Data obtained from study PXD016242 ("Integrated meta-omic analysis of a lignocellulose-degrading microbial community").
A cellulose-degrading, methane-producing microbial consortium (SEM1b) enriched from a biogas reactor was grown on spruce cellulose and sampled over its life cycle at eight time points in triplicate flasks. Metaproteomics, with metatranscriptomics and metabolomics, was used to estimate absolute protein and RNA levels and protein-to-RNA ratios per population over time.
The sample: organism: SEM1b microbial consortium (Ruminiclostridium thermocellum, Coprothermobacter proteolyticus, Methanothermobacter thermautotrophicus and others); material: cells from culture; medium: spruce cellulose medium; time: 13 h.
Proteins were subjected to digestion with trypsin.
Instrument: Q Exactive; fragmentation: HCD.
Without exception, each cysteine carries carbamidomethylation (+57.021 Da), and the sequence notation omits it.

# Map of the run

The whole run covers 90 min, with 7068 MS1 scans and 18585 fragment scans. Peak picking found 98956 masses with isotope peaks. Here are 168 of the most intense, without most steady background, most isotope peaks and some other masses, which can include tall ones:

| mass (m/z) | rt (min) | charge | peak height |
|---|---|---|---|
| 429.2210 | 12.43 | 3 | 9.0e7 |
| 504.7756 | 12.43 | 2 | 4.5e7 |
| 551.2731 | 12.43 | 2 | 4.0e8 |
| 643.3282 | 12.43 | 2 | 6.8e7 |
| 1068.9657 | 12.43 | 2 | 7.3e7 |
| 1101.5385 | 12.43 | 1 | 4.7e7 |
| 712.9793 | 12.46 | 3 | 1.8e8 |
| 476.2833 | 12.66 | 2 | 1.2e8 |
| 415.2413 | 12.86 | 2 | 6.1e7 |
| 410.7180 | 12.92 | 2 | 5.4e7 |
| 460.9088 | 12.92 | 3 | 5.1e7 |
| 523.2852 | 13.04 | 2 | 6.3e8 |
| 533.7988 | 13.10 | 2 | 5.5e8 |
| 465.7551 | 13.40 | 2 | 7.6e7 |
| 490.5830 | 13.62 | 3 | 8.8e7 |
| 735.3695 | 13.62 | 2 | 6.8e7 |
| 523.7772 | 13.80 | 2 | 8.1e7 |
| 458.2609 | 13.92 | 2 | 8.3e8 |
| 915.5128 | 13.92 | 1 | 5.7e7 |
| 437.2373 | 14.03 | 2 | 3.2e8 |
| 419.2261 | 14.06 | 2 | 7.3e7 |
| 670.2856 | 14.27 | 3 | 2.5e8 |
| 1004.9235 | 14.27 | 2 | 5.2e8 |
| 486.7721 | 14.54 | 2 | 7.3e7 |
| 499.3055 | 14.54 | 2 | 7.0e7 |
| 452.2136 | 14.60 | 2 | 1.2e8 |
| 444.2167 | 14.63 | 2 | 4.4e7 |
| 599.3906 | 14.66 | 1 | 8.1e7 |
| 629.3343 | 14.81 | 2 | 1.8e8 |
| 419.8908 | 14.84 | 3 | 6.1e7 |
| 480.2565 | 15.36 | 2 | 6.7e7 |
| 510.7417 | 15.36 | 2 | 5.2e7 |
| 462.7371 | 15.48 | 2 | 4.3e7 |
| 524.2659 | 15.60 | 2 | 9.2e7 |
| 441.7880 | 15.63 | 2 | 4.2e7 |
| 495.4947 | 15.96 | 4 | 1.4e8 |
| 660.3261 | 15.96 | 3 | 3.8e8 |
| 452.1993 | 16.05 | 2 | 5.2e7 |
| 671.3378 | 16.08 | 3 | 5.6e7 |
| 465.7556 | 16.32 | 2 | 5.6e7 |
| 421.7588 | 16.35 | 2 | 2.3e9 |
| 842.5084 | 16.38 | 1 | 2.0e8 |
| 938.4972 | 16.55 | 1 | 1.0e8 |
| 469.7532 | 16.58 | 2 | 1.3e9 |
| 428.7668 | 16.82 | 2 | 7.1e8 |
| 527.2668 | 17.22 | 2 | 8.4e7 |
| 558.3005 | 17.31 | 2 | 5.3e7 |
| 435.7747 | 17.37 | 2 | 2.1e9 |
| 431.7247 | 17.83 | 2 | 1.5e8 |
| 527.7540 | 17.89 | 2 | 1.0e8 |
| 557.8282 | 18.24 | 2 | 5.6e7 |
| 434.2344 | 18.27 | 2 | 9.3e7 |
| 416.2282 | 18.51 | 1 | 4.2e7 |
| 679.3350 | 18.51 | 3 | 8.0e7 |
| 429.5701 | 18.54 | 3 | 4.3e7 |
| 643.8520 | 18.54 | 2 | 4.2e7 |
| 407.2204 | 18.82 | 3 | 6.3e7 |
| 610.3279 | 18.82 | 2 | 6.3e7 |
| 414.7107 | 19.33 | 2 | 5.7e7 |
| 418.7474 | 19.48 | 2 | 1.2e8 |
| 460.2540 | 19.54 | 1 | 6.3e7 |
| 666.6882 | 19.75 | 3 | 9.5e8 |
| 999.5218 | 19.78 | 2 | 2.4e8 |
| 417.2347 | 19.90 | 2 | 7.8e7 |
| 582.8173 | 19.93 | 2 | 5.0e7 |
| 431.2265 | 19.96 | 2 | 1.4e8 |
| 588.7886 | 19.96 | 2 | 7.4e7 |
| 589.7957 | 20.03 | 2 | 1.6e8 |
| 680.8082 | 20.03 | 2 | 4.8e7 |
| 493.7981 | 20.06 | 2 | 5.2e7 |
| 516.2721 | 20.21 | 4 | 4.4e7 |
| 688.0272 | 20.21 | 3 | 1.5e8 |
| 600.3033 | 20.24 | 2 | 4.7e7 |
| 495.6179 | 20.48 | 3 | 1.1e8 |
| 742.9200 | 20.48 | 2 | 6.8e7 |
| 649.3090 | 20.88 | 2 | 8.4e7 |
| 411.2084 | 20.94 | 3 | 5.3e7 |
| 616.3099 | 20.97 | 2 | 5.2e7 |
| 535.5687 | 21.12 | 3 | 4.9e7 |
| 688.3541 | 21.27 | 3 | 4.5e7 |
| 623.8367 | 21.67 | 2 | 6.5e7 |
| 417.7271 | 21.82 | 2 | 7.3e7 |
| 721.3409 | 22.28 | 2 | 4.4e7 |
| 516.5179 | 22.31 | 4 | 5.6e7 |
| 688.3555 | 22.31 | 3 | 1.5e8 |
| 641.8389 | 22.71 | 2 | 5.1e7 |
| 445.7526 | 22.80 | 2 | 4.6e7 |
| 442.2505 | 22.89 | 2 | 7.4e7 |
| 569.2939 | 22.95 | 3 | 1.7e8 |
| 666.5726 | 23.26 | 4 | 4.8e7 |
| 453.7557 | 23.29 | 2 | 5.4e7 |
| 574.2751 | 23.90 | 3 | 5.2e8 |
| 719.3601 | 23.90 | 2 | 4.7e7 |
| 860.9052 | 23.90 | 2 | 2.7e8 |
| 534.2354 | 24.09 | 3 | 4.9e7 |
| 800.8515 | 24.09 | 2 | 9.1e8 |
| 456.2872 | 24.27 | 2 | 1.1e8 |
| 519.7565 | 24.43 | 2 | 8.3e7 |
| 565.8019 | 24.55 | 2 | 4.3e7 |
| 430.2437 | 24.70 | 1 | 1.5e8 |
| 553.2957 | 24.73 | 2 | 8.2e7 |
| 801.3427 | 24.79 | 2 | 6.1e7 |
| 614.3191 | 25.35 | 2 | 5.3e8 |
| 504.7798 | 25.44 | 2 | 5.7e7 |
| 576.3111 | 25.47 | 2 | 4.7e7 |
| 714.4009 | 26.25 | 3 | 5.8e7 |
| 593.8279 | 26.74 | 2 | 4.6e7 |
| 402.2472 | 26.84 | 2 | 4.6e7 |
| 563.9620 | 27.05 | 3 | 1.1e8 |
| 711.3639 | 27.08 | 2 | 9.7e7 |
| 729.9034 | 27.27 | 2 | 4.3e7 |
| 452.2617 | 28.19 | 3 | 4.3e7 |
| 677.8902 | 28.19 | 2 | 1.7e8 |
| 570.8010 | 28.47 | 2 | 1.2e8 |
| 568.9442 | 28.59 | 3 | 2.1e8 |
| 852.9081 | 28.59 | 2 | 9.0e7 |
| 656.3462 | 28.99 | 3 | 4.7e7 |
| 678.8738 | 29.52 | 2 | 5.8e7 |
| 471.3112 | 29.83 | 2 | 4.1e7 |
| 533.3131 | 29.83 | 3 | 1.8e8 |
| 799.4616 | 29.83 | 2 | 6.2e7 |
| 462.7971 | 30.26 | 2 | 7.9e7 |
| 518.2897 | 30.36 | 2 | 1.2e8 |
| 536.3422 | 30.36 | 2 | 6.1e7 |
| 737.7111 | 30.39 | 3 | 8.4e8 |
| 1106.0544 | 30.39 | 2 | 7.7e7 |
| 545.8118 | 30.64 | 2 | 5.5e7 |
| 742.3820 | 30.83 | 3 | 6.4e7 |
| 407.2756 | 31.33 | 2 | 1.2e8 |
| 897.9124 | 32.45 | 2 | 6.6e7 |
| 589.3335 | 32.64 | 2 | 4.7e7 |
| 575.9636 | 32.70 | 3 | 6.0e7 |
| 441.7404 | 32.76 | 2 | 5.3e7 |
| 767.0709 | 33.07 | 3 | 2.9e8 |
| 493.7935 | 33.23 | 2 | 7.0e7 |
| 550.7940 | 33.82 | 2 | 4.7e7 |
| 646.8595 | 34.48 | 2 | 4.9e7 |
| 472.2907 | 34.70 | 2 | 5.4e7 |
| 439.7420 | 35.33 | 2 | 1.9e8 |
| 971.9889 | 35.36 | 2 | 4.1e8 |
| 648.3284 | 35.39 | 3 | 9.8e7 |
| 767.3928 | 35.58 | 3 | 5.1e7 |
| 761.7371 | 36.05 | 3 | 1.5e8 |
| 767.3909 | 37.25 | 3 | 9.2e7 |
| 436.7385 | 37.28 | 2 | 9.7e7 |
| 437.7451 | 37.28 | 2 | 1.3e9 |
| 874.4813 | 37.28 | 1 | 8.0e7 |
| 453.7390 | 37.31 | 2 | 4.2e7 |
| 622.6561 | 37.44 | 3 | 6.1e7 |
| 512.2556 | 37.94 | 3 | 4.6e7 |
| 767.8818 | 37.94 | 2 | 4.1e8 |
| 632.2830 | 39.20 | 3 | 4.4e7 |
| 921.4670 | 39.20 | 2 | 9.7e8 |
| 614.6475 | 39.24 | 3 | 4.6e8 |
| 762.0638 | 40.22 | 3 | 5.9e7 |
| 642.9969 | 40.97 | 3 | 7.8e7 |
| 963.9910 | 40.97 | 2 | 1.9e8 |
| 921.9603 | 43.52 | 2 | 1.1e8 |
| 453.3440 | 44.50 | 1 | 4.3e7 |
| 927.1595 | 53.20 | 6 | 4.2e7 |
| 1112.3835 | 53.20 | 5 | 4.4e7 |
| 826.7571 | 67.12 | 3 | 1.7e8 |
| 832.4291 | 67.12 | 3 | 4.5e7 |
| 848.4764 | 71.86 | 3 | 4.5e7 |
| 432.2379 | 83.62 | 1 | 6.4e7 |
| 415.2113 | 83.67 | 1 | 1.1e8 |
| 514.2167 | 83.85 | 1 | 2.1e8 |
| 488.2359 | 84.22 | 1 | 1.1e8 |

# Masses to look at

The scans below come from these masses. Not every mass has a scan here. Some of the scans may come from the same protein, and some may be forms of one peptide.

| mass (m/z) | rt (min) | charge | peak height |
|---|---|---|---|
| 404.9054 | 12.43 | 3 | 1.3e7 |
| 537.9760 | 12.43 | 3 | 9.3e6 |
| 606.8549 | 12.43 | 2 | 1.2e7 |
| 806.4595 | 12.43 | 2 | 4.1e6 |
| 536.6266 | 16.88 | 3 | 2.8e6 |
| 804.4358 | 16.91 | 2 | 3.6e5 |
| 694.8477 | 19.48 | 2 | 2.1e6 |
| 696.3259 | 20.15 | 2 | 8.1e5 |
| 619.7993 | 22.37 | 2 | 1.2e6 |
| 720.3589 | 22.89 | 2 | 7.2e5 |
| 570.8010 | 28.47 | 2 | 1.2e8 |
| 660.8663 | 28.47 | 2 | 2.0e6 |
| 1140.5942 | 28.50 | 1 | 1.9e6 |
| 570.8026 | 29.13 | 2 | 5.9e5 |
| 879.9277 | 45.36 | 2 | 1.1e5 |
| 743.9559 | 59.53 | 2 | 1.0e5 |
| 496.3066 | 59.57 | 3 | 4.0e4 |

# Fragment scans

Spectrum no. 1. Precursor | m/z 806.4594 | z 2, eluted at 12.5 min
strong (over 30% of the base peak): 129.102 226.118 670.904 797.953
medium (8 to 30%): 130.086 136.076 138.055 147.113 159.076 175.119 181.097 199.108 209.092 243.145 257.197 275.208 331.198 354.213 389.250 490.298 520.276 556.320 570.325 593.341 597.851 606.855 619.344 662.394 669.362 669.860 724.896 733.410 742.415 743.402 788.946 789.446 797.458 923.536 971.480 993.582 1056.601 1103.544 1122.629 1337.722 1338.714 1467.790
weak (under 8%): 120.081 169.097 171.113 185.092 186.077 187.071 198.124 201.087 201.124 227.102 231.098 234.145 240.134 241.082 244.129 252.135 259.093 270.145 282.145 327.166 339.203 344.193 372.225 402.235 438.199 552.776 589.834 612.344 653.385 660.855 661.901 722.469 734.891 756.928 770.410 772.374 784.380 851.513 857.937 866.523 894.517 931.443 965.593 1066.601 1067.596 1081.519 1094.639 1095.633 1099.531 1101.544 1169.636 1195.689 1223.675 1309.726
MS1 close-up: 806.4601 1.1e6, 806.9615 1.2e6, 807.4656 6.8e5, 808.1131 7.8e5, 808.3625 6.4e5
Matched peaks: 129.102 a2+, 130.086 y1-NH3+, 147.113 y1+, 198.124 int. PQ-CO, 226.118 int. PQ, 231.098 int. ET, 243.145 int. NK, 244.129 a3+, 257.197 y2-H2O+, 275.208 y2+, 339.203 int. PQL, 344.193 int. TNK, 372.225 y3-NH3+, 389.250 y3+, 490.298 y4+, 556.320 b5+, 597.851 y10-H2O++, 606.855 y10++, 612.344 b11++, 619.344 y5+, 660.855 b12-NH3++, 661.901 y11-H2O++, 662.394 y11-NH3++, 669.362 b12++, 669.860 b12++ 13C, 670.904 y11++, 724.896 b13-NH3++, 733.410 b13++, 756.928 y13++, 797.458 precursor-H2O++, 797.953 precursor-NH3++, 866.523 a8+, 894.517 b8+, 965.593 a9+, 993.582 b9+, 1056.601 y9+, 1094.639 a10+, 1095.633 a10+ 13C, 1122.629 b10+, 1195.689 y10-NH3+, 1223.675 b11+, 1309.726 a12+, 1337.722 b12+, 1338.714 b12+ 13C
Peptide candidates:
- VGDKRPQLVETNKK, probable, 90%
Protein: Ketoisovalerate oxidoreductase subunit VorA (VOR) (2-oxoisovalerate oxidoreductase alpha chain) (2-oxoisovalerateferredoxin reductase subunit alpha) (COPRO5265_0787, B5Y8N7, Coprothermobacter proteolyticus)

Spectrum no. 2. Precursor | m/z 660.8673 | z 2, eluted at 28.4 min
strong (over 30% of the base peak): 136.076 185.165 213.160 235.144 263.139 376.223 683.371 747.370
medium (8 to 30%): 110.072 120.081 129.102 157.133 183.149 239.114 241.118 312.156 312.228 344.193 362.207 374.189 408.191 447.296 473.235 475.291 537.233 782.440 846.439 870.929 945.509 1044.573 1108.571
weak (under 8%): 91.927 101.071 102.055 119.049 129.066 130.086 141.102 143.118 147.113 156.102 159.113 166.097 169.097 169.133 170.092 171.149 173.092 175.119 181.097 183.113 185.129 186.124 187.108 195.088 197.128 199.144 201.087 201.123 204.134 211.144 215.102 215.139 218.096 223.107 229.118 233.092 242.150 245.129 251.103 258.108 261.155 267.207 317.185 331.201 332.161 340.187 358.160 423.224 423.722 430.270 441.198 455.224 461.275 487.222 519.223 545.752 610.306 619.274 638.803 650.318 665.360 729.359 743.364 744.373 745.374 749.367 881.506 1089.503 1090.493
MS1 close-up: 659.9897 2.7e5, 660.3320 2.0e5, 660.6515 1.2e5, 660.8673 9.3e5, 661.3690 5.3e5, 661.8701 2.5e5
Matched peaks: 102.055 imm. E, 129.102 y1-H2O+, 130.086 y1-NH3+, 136.076 imm. Y, 147.113 y1+, 169.133 int. VP-CO, 171.149 int. VV-CO, 183.149 int. PI-CO, 185.165 a2+, 186.124 y2-H2O+, 187.108 y2-NH3+, 197.128 int. VP, 199.144 int. VV, 204.134 y2+, 211.144 int. PI, 213.160 b2+, 235.144 int. VY-CO, 261.155 y3+, 263.139 int. VY, 340.187 int. PIE, 344.193 y4-CH4SO+, 362.207 int. VYV, 374.189 y7++, 376.223 b3+, 408.191 y4+, 423.722 y8++, 447.296 a4+, 461.275 int. VYVV, 473.235 y5-CH4SO+, 475.291 b4+, 487.222 int. PIEM[Oxidation], 519.223 y5-H2O+, 537.233 y5+, 650.318 y6+, 683.371 y7-CH4SO+, 729.359 y7-H2O+, 747.370 y7+, 782.440 y8-CH4SO+, 846.439 y8+, 881.506 y9-CH4SO+, 945.509 y9+, 1044.573 y10-CH4SO+, 1108.571 y10+
Peptide candidates:
- LVYVVPIEM[Oxidation]GGK, confident, 99%
Protein: PepSY domain-containing protein (MTH_1301, O27358, Methanothermobacter thermautotrophicus)

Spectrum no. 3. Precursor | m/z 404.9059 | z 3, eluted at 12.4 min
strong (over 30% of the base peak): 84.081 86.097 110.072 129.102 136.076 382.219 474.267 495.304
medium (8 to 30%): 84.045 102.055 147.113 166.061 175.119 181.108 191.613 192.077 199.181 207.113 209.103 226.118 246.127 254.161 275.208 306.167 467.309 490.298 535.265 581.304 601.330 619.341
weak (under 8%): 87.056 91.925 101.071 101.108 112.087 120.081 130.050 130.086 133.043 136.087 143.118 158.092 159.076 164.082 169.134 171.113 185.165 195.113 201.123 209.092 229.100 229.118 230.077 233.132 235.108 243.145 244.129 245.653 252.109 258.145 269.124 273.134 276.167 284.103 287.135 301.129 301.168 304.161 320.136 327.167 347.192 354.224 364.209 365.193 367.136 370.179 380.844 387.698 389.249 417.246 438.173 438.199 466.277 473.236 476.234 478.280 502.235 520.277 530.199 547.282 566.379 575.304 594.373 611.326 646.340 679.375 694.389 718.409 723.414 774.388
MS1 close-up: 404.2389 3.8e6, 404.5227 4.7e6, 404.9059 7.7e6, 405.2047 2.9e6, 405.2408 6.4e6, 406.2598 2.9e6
Compared with scan 1, the neutral mass is about 399.21 Da lighter. The peaks in common include that scan's y1+, y2+, y3+, y4+ and y5+. Shifted by that mass: that scan's b8+ to 495.304 (b4+ here), b9+ to 594.373 (b5+ here), b10+ to 723.414 (b6+ here).
Matched peaks: 84.045 imm. E-H2O, 84.081 imm. K-NH3, 86.097 imm. L/I, 87.056 imm. N, 101.071 imm. Q, 101.108 imm. K, 102.055 imm. E, 112.087 imm. R-NH3, 129.102 y1-H2O+, 130.086 y1-NH3+, 147.113 y1+, 191.613 b3++, 245.653 y4++, 254.161 b2+, 275.208 y2+, 301.168 y5-H2O++, 354.224 a3+, 364.209 b3-H2O+, 365.193 b3-NH3+, 382.219 b3+, 389.249 y3+, 467.309 a4+, 473.236 int. ETNK, 478.280 b4-NH3+, 490.298 y4+, 495.304 b4+, 566.379 a5+, 594.373 b5+, 601.330 y5-H2O+, 619.341 y5+, 718.409 y6+, 723.414 b6+
Peptide candidates:
- RPQLVETNKK, confident, 99%
Protein: Ketoisovalerate oxidoreductase subunit VorA (VOR) (2-oxoisovalerate oxidoreductase alpha chain) (2-oxoisovalerateferredoxin reductase subunit alpha) (COPRO5265_0787, B5Y8N7, Coprothermobacter proteolyticus)

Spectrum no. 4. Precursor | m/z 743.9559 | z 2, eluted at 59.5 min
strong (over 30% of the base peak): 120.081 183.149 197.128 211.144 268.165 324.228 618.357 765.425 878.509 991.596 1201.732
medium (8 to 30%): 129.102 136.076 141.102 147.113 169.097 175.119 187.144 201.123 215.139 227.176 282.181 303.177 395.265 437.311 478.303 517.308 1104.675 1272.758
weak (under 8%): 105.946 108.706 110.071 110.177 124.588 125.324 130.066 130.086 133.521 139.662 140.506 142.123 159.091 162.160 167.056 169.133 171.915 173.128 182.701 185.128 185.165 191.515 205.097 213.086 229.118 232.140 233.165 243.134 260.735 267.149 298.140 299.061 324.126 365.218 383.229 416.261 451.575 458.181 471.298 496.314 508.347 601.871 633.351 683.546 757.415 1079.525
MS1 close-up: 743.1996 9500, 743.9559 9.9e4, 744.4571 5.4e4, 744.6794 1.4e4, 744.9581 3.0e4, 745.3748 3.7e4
Matched peaks: 120.081 imm. F, 141.102 int. AP-CO, 169.097 int. AP, 175.119 y1+, 183.149 int. PL-CO, 185.128 int. LA, 187.144 a2+, 197.128 b2-H2O+, 211.144 int. PL, 215.139 b2+, 227.176 int. LL, 232.140 y2+, 268.165 b3-H2O+, 282.181 int. APL, 303.177 y3+, 324.228 int. PLL, 365.218 b4-H2O+, 383.229 b4+, 395.265 int. APLL, 416.261 y4+, 437.311 int. PLLI, 478.303 b5-H2O+, 496.314 b5+, 517.308 y5+, 618.357 y6+, 765.425 y7+, 878.509 y8+, 991.596 y9+, 1104.675 y10+, 1201.732 y11+, 1272.758 y12+
Peptide candidates:
- LTAPLLIFTTLAGR, confident, 99%
Protein: Auxin Efflux Carrier (Cthe_1252, A3DEV5, Acetivibrio thermocellus)

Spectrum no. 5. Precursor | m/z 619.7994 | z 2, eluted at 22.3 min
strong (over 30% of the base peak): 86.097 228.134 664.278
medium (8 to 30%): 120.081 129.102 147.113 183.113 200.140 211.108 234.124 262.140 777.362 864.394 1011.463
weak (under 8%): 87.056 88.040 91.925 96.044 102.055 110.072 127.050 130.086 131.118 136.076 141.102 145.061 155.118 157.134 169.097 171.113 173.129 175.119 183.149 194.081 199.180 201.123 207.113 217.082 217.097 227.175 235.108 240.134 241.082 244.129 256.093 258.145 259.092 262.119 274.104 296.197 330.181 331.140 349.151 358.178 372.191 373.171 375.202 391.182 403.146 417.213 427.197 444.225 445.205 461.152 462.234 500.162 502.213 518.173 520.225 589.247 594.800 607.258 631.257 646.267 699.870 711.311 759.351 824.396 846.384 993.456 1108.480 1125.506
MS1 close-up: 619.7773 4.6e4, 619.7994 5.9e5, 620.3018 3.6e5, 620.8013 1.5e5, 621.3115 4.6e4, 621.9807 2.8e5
Matched peaks: 86.097 imm. L/I, 87.056 imm. N, 88.040 imm. D, 102.055 imm. E, 120.081 imm. F, 127.050 int. GS-H2O, 129.102 y1-H2O+, 130.086 y1-NH3+, 145.061 int. GS, 147.113 y1+, 171.113 int. IG, 173.129 int. SI-CO, 183.113 int. SI-H2O, 200.140 a2+, 201.123 int. SI, 207.113 int. FS-CO, 211.108 b2-NH3+, 217.082 int. SE, 217.097 int. FS-H2O, 228.134 b2+, 234.124 int. NF-CO, 235.108 int. FS, 240.134 int. SIG-H2O, 241.082 int. EE-H2O, 244.129 y2-H2O+, 256.093 int. GSE-H2O, 258.145 int. SIG, 259.092 int. EE, 262.119 int. NF, 262.140 y2+, 274.104 int. GSE, 331.140 int. NFS-H2O, 349.151 int. NFS, 358.178 b3-NH3+, 373.171 y3-H2O+, 375.202 b3+, 391.182 y3+, 403.146 int. GSEE, 444.225 b4-H2O+, 445.205 b4-NH3+, 461.152 int. SEED, 462.234 b4+, 502.213 y4-H2O+, 520.225 y4+, 589.247 y5-H2O+, 607.258 y5+, 646.267 y6-H2O+, 664.278 y6+, 759.351 y7-H2O+, 777.362 y7+, 846.384 y8-H2O+, 864.394 y8+, 993.456 y9-H2O+, 1011.463 y9+, 1108.480 y10-NH3+, 1125.506 y10+
Peptide candidates:
- LNFSIGSEEDK, confident, 99%
Protein: Zinc-ribbon domain-containing protein (Cthe_2090, A3DH68, Acetivibrio thermocellus)

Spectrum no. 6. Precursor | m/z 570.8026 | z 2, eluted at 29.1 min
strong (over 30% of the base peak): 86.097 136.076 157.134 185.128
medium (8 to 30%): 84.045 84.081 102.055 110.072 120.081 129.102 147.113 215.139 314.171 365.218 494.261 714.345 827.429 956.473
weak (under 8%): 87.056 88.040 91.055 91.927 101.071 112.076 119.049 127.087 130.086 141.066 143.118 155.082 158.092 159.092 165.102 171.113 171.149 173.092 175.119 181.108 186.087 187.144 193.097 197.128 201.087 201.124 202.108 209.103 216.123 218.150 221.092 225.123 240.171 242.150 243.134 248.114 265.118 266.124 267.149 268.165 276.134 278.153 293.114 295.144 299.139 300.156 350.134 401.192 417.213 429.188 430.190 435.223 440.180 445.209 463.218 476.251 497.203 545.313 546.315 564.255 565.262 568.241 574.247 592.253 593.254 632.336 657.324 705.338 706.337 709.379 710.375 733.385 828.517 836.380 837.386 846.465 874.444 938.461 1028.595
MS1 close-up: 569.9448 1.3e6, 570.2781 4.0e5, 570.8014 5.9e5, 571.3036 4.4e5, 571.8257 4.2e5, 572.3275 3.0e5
Matched peaks: 84.045 imm. E-H2O, 84.081 imm. K-NH3, 86.097 imm. L/I, 102.055 imm. E, 120.081 imm. F, 129.102 y1-H2O+, 130.086 y1-NH3+, 136.076 imm. Y, 143.118 int. LG-CO, 147.113 y1+, 157.134 a2+, 171.113 int. LG, 185.128 b2+, 193.097 int. GY-CO, 201.124 y2-NH3+, 215.139 int. IE-CO, 218.150 y2+, 221.092 int. GY, 225.123 int. IE-H2O, 243.134 int. IE, 265.118 int. YE-CO, 293.114 int. YE, 300.156 int. ELG, 314.171 b3+, 350.134 int. GYE, 365.218 y3+, 440.180 int. YEF, 463.218 int. ELGY, 476.251 y4-H2O+, 494.261 y4+, 497.203 int. GYEF, 657.324 y5+, 714.345 y6+, 827.429 y7+, 938.461 y8-H2O+, 956.473 y8+
Peptide candidates:
- AIELGYEFAK, confident, 99%
Protein: Ketoisovalerate oxidoreductase subunit VorA (VOR) (2-oxoisovalerate oxidoreductase alpha chain) (2-oxoisovalerateferredoxin reductase subunit alpha) (COPRO5265_0787, B5Y8N7, Coprothermobacter proteolyticus)

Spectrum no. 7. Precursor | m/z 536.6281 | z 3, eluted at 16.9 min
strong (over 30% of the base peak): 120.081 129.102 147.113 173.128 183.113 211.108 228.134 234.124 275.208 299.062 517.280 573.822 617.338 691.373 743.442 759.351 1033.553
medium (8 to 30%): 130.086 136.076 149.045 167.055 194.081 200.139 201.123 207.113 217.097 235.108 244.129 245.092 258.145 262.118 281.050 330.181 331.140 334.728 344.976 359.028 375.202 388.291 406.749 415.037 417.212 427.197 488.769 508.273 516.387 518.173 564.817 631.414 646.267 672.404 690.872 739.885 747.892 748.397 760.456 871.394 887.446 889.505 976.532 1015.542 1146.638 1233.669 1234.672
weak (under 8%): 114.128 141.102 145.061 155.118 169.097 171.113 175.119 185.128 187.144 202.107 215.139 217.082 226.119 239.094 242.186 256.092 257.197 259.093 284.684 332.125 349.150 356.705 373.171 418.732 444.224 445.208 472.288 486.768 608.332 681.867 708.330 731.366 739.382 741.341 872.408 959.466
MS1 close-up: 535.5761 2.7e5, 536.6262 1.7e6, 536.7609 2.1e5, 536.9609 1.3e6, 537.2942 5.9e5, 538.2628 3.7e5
Compared with scan 5, this peptide measures about 369.28 Da heavier. The peaks in common include that scan's b2+, b3+ and y1+. Moved by the same mass: that scan's y2+ to 631.414 (y5+ here), y3+ to 760.456 (y6+ here), y4+ to 889.505 (y7+ here), y5+ to 976.532 (y8+ here), y6+ to 1033.553 (y9+ here).
Matched peaks: 120.081 imm. F, 129.102 y1-H2O+, 130.086 y1-NH3+, 145.061 int. GS, 147.113 y1+, 171.113 int. IG, 173.128 int. SI-CO, 183.113 int. SI-H2O, 200.139 a2+, 201.123 int. SI, 207.113 int. FS-CO, 211.108 b2-NH3+, 217.082 int. SE, 217.097 int. FS-H2O, 228.134 b2+, 234.124 int. NF-CO, 235.108 int. FS, 242.186 int. KI, 244.129 int. DK, 257.197 y2-H2O+, 258.145 int. SIG, 259.093 int. EE, 262.118 int. NF, 275.208 y2+, 331.140 int. NFS-H2O, 349.150 int. NFS, 373.171 int. EDK, 375.202 b3+, 388.291 y3+, 444.224 b4-H2O+, 445.208 b4-NH3+, 488.769 y8++, 508.273 y9-H2O++, 516.387 y4+, 517.280 y9++, 564.817 y10-H2O++, 573.822 y10++, 608.332 y11-H2O++, 617.338 y11++, 631.414 y5+, 681.867 y12-H2O++, 690.872 y12++, 691.373 y12++ 13C, 739.382 y13-NH3++, 739.885 y13-NH3++ 13C, 747.892 y13++, 748.397 y13++ 13C, 760.456 y6+, 889.505 y7+, 976.532 y8+, 1015.542 y9-H2O+, 1033.553 y9+, 1146.638 y10+, 1233.669 y11+, 1234.672 y11+ 13C
Peptide candidates:
- LNFSIGSEEDKIKK, confident, 99%
Protein: Zinc-ribbon domain-containing protein (Cthe_2090, A3DH68, Acetivibrio thermocellus)

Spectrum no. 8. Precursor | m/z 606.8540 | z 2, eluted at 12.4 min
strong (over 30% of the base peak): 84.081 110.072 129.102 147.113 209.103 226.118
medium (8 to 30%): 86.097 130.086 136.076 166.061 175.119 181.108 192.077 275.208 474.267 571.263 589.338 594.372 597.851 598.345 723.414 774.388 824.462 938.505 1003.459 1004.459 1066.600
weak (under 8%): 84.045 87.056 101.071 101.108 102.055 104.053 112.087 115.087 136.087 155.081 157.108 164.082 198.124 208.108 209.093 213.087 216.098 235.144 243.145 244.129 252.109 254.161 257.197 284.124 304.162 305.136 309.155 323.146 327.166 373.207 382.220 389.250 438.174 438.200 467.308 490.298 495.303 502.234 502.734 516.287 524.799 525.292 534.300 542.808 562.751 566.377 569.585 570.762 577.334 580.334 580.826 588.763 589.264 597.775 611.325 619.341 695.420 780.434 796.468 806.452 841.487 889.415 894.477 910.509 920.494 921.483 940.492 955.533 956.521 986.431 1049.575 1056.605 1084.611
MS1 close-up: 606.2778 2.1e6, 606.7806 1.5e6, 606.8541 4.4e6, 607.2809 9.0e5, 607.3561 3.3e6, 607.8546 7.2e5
The same neutral mass as scan 3, at another charge and at about the same time. Shared peaks include that scan's b4+, b5+, b6+, y1+, y2+, y3+, y4+ and y5+.
Matched peaks: 84.045 imm. E-H2O, 84.081 imm. K-NH3, 86.097 imm. L/I, 87.056 imm. N, 101.071 imm. Q, 101.108 imm. K, 102.055 imm. E, 112.087 imm. R-NH3, 129.102 y1-H2O+, 130.086 y1-NH3+, 147.113 y1+, 254.161 b2+, 257.197 y2-H2O+, 275.208 y2+, 382.220 b3+, 389.250 y3+, 467.308 a4+, 490.298 y4+, 495.303 b4+, 524.799 b9-H2O++, 525.292 b9-NH3++, 566.377 a5+, 594.372 b5+, 597.851 precursor-H2O++, 598.345 precursor-NH3++, 619.341 y5+, 695.420 a6+, 723.414 b6+, 796.468 a7+, 806.452 b7-H2O+, 824.462 b7+, 910.509 a8+, 920.494 b8-H2O+, 921.483 b8-NH3+, 938.505 b8+, 1049.575 b9-NH3+, 1056.605 y9+, 1066.600 b9+
Peptide candidates:
- RPQLVETNKK, probable, 90%
Protein: Ketoisovalerate oxidoreductase subunit VorA (VOR) (2-oxoisovalerate oxidoreductase alpha chain) (2-oxoisovalerateferredoxin reductase subunit alpha) (COPRO5265_0787, B5Y8N7, Coprothermobacter proteolyticus)

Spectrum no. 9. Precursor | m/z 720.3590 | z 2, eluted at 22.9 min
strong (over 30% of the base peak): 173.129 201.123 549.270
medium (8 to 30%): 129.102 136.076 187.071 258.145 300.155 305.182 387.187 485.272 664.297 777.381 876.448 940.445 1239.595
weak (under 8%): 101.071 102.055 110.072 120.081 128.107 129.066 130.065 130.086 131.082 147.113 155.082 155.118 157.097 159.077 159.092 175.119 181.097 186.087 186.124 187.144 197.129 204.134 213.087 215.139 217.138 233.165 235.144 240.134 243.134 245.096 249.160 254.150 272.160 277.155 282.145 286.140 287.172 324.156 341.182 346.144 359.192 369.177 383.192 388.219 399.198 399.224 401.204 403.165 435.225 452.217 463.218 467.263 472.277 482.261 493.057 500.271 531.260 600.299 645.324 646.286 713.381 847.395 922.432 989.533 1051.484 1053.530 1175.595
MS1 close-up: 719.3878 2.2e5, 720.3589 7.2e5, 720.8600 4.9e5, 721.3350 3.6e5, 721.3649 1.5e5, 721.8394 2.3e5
Matched peaks: 102.055 imm. E, 129.102 y1-H2O+, 130.086 y1-NH3+, 131.082 int. TG-CO, 136.076 imm. Y, 147.113 y1+, 157.097 int. VG, 159.077 int. TG, 173.129 a2+, 186.124 y2-H2O+, 187.071 int. GE, 201.123 b2+, 204.134 y2+, 213.087 int. DP, 215.139 int. EI-CO, 240.134 b3-H2O+, 243.134 int. EI, 245.096 int. PM[Oxidation], 249.160 int. IY-CO, 258.145 b3+, 277.155 int. IY, 282.145 int. GEI-H2O, 286.140 int. VGE, 287.172 y3-H2O+, 300.155 int. GEI, 305.182 y3+, 346.144 int. PM[Oxidation]T, 359.192 a4+, 369.177 b4-H2O+, 387.187 b4+, 388.219 y4-CH4SO+, 399.224 int. VGEI, 403.165 int. PM[Oxidation]TG, 452.217 y4+, 463.218 int. GEIY, 472.277 a5+, 482.261 b5-H2O+, 485.272 y5-CH4SO+, 500.271 b5+, 531.260 y5-H2O+, 549.270 y5+, 600.299 y6-CH4SO+, 645.324 b6-H2O+, 646.286 y6-H2O+, 664.297 y6+, 713.381 y7-CH4SO+, 777.381 y7+, 876.448 y8-CH4SO+, 922.432 y8-H2O+, 940.445 y8+, 989.533 y9-CH4SO+, 1053.530 y9+, 1175.595 y11-CH4SO+, 1239.595 y11+
Peptide candidates:
- TVGEIYIDPM[Oxidation]TGK, confident, 99%
Protein: PepSY domain-containing protein (MTH_1301, O27358, Methanothermobacter thermautotrophicus)

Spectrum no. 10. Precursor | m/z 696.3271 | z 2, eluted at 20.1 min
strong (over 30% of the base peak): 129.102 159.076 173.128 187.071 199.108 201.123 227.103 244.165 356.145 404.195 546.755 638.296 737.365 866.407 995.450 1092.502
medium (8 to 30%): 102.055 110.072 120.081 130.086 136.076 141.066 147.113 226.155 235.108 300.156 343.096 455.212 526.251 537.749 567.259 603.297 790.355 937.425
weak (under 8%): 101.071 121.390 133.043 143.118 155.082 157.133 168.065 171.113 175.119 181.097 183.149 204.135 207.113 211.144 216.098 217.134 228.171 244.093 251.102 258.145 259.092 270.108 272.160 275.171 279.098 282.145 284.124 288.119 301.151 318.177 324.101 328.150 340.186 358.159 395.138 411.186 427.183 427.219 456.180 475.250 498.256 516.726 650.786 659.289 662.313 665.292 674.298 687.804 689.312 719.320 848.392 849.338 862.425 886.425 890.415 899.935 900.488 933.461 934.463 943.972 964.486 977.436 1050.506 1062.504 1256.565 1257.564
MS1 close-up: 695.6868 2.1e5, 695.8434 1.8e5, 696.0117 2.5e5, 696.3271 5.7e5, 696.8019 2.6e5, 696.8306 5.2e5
Matched peaks: 102.055 imm. E, 129.102 y1-H2O+, 130.086 y1-NH3+, 133.043 imm. C(cam), 136.076 imm. Y, 143.118 int. VA-CO, 147.113 y1+, 159.076 a2+, 171.113 int. VA, 183.149 int. LP-CO, 187.071 b2+, 199.108 int. PE-CO, 207.113 int. AY-CO, 211.144 int. LP, 226.155 y2-H2O+, 227.103 int. PE, 235.108 int. AY, 244.165 y2+, 259.092 int. EE, 272.160 a3+, 282.145 b3-H2O+, 300.156 b3+, 324.101 int. YC, 340.186 int. ELP, 356.145 int. PEE, 358.159 int. EEV, 395.138 int. AYC, 404.195 y3+, 455.212 int. PEEV, 498.256 a5+, 526.251 b5+, 537.749 y9-H2O++, 546.755 y9++, 567.259 y4+, 603.297 y10++, 638.296 y5+, 689.312 int. PEEVAY, 737.365 y6+, 848.392 y7-H2O+, 866.407 y7+, 977.436 y8-H2O+, 995.450 y8+, 1092.502 y9+
Peptide candidates:
- GELPEEVAYCPK, confident, 99%
Protein: Zinc-ribbon domain-containing protein (Cthe_2090, A3DH68, Acetivibrio thermocellus)
Another precursor seems to contribute: QSLEASLAETEGR (2+), giving 175.119 y1+, 216.098 b2+, 662.313 y6+, 862.425 y8+, 933.461 y9+, 1062.504 y10+

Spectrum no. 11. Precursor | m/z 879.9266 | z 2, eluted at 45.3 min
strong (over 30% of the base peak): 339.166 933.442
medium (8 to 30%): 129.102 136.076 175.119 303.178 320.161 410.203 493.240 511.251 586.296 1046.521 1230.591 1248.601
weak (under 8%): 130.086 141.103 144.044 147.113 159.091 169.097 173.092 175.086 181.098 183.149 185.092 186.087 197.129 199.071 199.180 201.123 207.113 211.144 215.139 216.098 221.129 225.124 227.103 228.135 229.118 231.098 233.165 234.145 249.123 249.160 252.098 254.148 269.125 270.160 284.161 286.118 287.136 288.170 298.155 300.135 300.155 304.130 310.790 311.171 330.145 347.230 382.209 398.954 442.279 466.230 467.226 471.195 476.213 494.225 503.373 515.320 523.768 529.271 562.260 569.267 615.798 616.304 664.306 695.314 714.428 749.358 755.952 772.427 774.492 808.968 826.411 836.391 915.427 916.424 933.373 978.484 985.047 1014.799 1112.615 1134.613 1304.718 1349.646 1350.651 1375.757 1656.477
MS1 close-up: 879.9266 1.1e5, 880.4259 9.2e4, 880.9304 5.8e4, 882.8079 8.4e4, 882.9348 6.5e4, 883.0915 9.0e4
Matched peaks: no assignments
Peptide candidates: none found

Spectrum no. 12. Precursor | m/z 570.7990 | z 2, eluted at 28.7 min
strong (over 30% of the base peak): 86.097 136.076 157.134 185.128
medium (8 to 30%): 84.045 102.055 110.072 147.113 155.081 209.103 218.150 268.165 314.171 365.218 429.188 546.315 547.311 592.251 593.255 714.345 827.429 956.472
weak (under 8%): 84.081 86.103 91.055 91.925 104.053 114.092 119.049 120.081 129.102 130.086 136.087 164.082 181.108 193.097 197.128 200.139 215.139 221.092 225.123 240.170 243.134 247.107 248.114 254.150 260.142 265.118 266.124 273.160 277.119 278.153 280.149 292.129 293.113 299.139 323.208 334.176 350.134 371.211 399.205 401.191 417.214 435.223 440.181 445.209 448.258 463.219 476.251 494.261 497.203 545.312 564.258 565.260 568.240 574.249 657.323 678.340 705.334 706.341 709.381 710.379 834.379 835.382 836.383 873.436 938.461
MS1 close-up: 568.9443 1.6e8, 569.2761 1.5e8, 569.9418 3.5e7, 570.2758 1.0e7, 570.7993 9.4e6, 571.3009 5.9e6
Same precursor as scan 6 and at about the same time. Shared peaks include scan 6's y1+, y2+, y3+, y4+, y5+, y6+, y7+ and y8+.
Matched peaks: 84.045 imm. E-H2O, 84.081 imm. K-NH3, 86.097 imm. L/I, 102.055 imm. E, 120.081 imm. F, 129.102 y1-H2O+, 130.086 y1-NH3+, 136.076 imm. Y, 147.113 y1+, 157.134 a2+, 185.128 b2+, 193.097 int. GY-CO, 200.139 y2-H2O+, 215.139 int. IE-CO, 218.150 y2+, 221.092 int. GY, 225.123 int. IE-H2O, 243.134 int. IE, 265.118 int. YE-CO, 277.119 int. EF, 293.113 int. YE, 314.171 b3+, 334.176 int. LGY, 350.134 int. GYE, 365.218 y3+, 440.181 int. YEF, 463.219 int. ELGY, 476.251 y4-H2O+, 494.261 y4+, 497.203 int. GYEF, 657.323 y5+, 714.345 y6+, 827.429 y7+, 938.461 y8-H2O+, 956.472 y8+
Peptide candidates:
- AIELGYEFAK, confident, 99%
Protein: Ketoisovalerate oxidoreductase subunit VorA (VOR) (2-oxoisovalerate oxidoreductase alpha chain) (2-oxoisovalerateferredoxin reductase subunit alpha) (COPRO5265_0787, B5Y8N7, Coprothermobacter proteolyticus)

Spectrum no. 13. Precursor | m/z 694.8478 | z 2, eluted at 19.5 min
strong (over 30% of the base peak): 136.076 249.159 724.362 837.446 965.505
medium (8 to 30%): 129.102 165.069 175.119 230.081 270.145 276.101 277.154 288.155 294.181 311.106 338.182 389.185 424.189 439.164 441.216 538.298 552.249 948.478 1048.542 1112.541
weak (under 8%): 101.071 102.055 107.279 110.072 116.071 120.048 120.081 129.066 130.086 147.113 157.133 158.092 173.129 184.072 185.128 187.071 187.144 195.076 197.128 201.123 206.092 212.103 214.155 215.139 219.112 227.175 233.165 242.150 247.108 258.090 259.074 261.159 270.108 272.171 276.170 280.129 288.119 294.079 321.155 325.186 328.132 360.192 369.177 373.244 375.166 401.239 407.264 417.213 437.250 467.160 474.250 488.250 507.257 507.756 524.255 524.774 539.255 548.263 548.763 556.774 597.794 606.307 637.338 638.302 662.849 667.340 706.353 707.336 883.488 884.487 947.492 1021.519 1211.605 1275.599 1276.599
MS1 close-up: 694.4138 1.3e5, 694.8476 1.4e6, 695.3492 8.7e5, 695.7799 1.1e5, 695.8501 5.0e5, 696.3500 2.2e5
Matched peaks: 101.071 imm. Q, 102.055 imm. E, 136.076 imm. Y, 158.092 y1-NH3+, 173.129 int. TV-CO, 175.119 y1+, 187.071 int. GE, 201.123 int. TV, 214.155 int. QI-CO, 242.150 int. QI, 249.159 a2+, 270.108 int. GET-H2O, 276.101 int. M[Oxidation]Q, 277.154 b2+, 288.119 int. GET, 311.106 int. YM[Oxidation], 321.155 y2-NH3+, 338.182 y2+, 360.192 b3-CH4SO+, 389.185 int. M[Oxidation]QI, 424.189 b3+, 437.250 y3+, 439.164 int. YM[Oxidation]Q, 474.250 y8-H2O++, 488.250 b4-CH4SO+, 524.255 a4+, 524.774 y9-CH4SO++, 538.298 y4+, 548.263 y9-NH3++, 548.763 y9-NH3++ 13C, 552.249 b4+, 556.774 y9++, 606.307 y10-CH4SO++, 638.302 y10++, 662.849 precursor-CH4SO++, 667.340 y5+, 706.353 y6-H2O+, 707.336 y6-NH3+, 724.362 y6+, 837.446 y7+, 947.492 y8-H2O+, 948.478 y8-NH3+, 965.505 y8+, 1048.542 y9-CH4SO+, 1112.541 y9+, 1211.605 y10-CH4SO+, 1275.599 y10+, 1276.599 y10+ 13C
Peptide candidates:
- IYM[Oxidation]QIGETVYR, confident, 99%
Protein: Zinc-ribbon domain-containing protein (Cthe_2090, A3DH68, Acetivibrio thermocellus)

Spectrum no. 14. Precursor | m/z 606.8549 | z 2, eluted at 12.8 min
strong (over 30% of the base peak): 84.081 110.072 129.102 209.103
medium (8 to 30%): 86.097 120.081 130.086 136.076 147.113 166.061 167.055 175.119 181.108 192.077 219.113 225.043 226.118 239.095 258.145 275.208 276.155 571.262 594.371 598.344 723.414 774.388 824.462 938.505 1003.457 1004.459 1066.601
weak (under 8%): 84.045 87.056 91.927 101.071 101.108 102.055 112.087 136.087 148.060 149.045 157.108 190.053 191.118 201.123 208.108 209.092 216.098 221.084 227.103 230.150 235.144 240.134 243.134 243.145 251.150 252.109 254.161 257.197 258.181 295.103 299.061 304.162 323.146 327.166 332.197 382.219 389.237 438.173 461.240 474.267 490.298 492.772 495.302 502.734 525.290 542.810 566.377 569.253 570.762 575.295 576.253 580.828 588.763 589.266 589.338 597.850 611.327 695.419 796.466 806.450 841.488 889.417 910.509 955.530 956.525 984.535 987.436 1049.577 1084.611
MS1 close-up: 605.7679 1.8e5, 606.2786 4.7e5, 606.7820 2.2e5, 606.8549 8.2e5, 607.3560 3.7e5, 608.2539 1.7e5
Same neutral mass as scan 3, at another charge and at about the same time. The peaks in common include scan 3's b2+, b3+, b4+, b5+, b6+, y1+, y2+ and y4+.
Matched peaks: 84.045 imm. E-H2O, 84.081 imm. K-NH3, 86.097 imm. L/I, 87.056 imm. N, 101.071 imm. Q, 101.108 imm. K, 102.055 imm. E, 112.087 imm. R-NH3, 129.102 y1-H2O+, 130.086 y1-NH3+, 147.113 y1+, 254.161 b2+, 257.197 y2-H2O+, 258.181 y2-NH3+, 275.208 y2+, 382.219 b3+, 461.240 b8-NH3++, 490.298 y4+, 495.302 b4+, 525.290 b9-NH3++, 566.377 a5+, 594.371 b5+, 597.850 precursor-H2O++, 598.344 precursor-NH3++, 695.419 a6+, 723.414 b6+, 796.466 a7+, 806.450 b7-H2O+, 824.462 b7+, 910.509 a8+, 938.505 b8+, 1049.577 b9-NH3+, 1066.601 b9+
Peptide candidates:
- RPQLVETNKK, confident, 99%
Protein: Ketoisovalerate oxidoreductase subunit VorA (VOR) (2-oxoisovalerate oxidoreductase alpha chain) (2-oxoisovalerateferredoxin reductase subunit alpha) (COPRO5265_0787, B5Y8N7, Coprothermobacter proteolyticus)

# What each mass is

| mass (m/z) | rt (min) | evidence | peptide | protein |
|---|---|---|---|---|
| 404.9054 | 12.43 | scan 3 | RPQLVETNKK | Ketoisovalerate oxidoreductase subunit VorA (VOR) (2-oxoisovalerate oxidoreductase alpha chain) (2-oxoisovalerateferredoxin reductase subunit alpha) (B5Y8N7) |
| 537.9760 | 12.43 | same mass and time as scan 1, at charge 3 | VGDKRPQLVETNKK | Ketoisovalerate oxidoreductase subunit VorA (VOR) (2-oxoisovalerate oxidoreductase alpha chain) (2-oxoisovalerateferredoxin reductase subunit alpha) (B5Y8N7) |
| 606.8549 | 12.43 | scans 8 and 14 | RPQLVETNKK | Ketoisovalerate oxidoreductase subunit VorA (VOR) (2-oxoisovalerate oxidoreductase alpha chain) (2-oxoisovalerateferredoxin reductase subunit alpha) (B5Y8N7) |
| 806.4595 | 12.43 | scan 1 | VGDKRPQLVETNKK | Ketoisovalerate oxidoreductase subunit VorA (VOR) (2-oxoisovalerate oxidoreductase alpha chain) (2-oxoisovalerateferredoxin reductase subunit alpha) (B5Y8N7) |
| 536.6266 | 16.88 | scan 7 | LNFSIGSEEDKIKK | Zinc-ribbon domain-containing protein (A3DH68) |
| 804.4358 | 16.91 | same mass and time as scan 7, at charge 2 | LNFSIGSEEDKIKK | Zinc-ribbon domain-containing protein (A3DH68) |
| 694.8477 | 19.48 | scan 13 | IYM[Oxidation]QIGETVYR | Zinc-ribbon domain-containing protein (A3DH68) |
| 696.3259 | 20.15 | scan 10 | GELPEEVAYCPK | Zinc-ribbon domain-containing protein (A3DH68) |
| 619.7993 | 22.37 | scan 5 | LNFSIGSEEDK | Zinc-ribbon domain-containing protein (A3DH68) |
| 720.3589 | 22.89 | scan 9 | TVGEIYIDPM[Oxidation]TGK | PepSY domain-containing protein (O27358) |
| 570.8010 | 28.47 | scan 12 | AIELGYEFAK | Ketoisovalerate oxidoreductase subunit VorA (VOR) (2-oxoisovalerate oxidoreductase alpha chain) (2-oxoisovalerateferredoxin reductase subunit alpha) (B5Y8N7) |
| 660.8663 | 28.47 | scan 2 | LVYVVPIEM[Oxidation]GGK | PepSY domain-containing protein (O27358) |
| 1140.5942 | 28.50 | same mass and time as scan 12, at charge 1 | AIELGYEFAK | Ketoisovalerate oxidoreductase subunit VorA (VOR) (2-oxoisovalerate oxidoreductase alpha chain) (2-oxoisovalerateferredoxin reductase subunit alpha) (B5Y8N7) |
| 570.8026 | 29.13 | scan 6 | AIELGYEFAK | Ketoisovalerate oxidoreductase subunit VorA (VOR) (2-oxoisovalerate oxidoreductase alpha chain) (2-oxoisovalerateferredoxin reductase subunit alpha) (B5Y8N7) |
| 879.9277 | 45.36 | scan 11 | no label | - |
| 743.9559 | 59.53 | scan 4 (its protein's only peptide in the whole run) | LTAPLLIFTTLAGR | Auxin Efflux Carrier (A3DEV5) (rests on one peptide) |
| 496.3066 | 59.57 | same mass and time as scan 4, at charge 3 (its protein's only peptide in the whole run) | LTAPLLIFTTLAGR | Auxin Efflux Carrier (A3DEV5) (rests on one peptide) |

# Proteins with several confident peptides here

- Scans 1, 3, 6, 8, 12 and 14: 3 peptides of Ketoisovalerate oxidoreductase subunit VorA (VOR) (2-oxoisovalerate oxidoreductase alpha chain) (2-oxoisovalerateferredoxin reductase subunit alpha) (COPRO5265_0787, B5Y8N7, Coprothermobacter proteolyticus). These scans cover residues 156-179 of its 182 residues.
- Scans 2 and 9: 2 peptides of PepSY domain-containing protein (MTH_1301, O27358, Methanothermobacter thermautotrophicus). These scans cover residues 114-138 of its 147 residues.
- Scans 5, 7, 10 and 13: 4 peptides of Zinc-ribbon domain-containing protein (Cthe_2090, A3DH68, Acetivibrio thermocellus). These scans cover residues 31-55 and 102-113 of its 192 residues.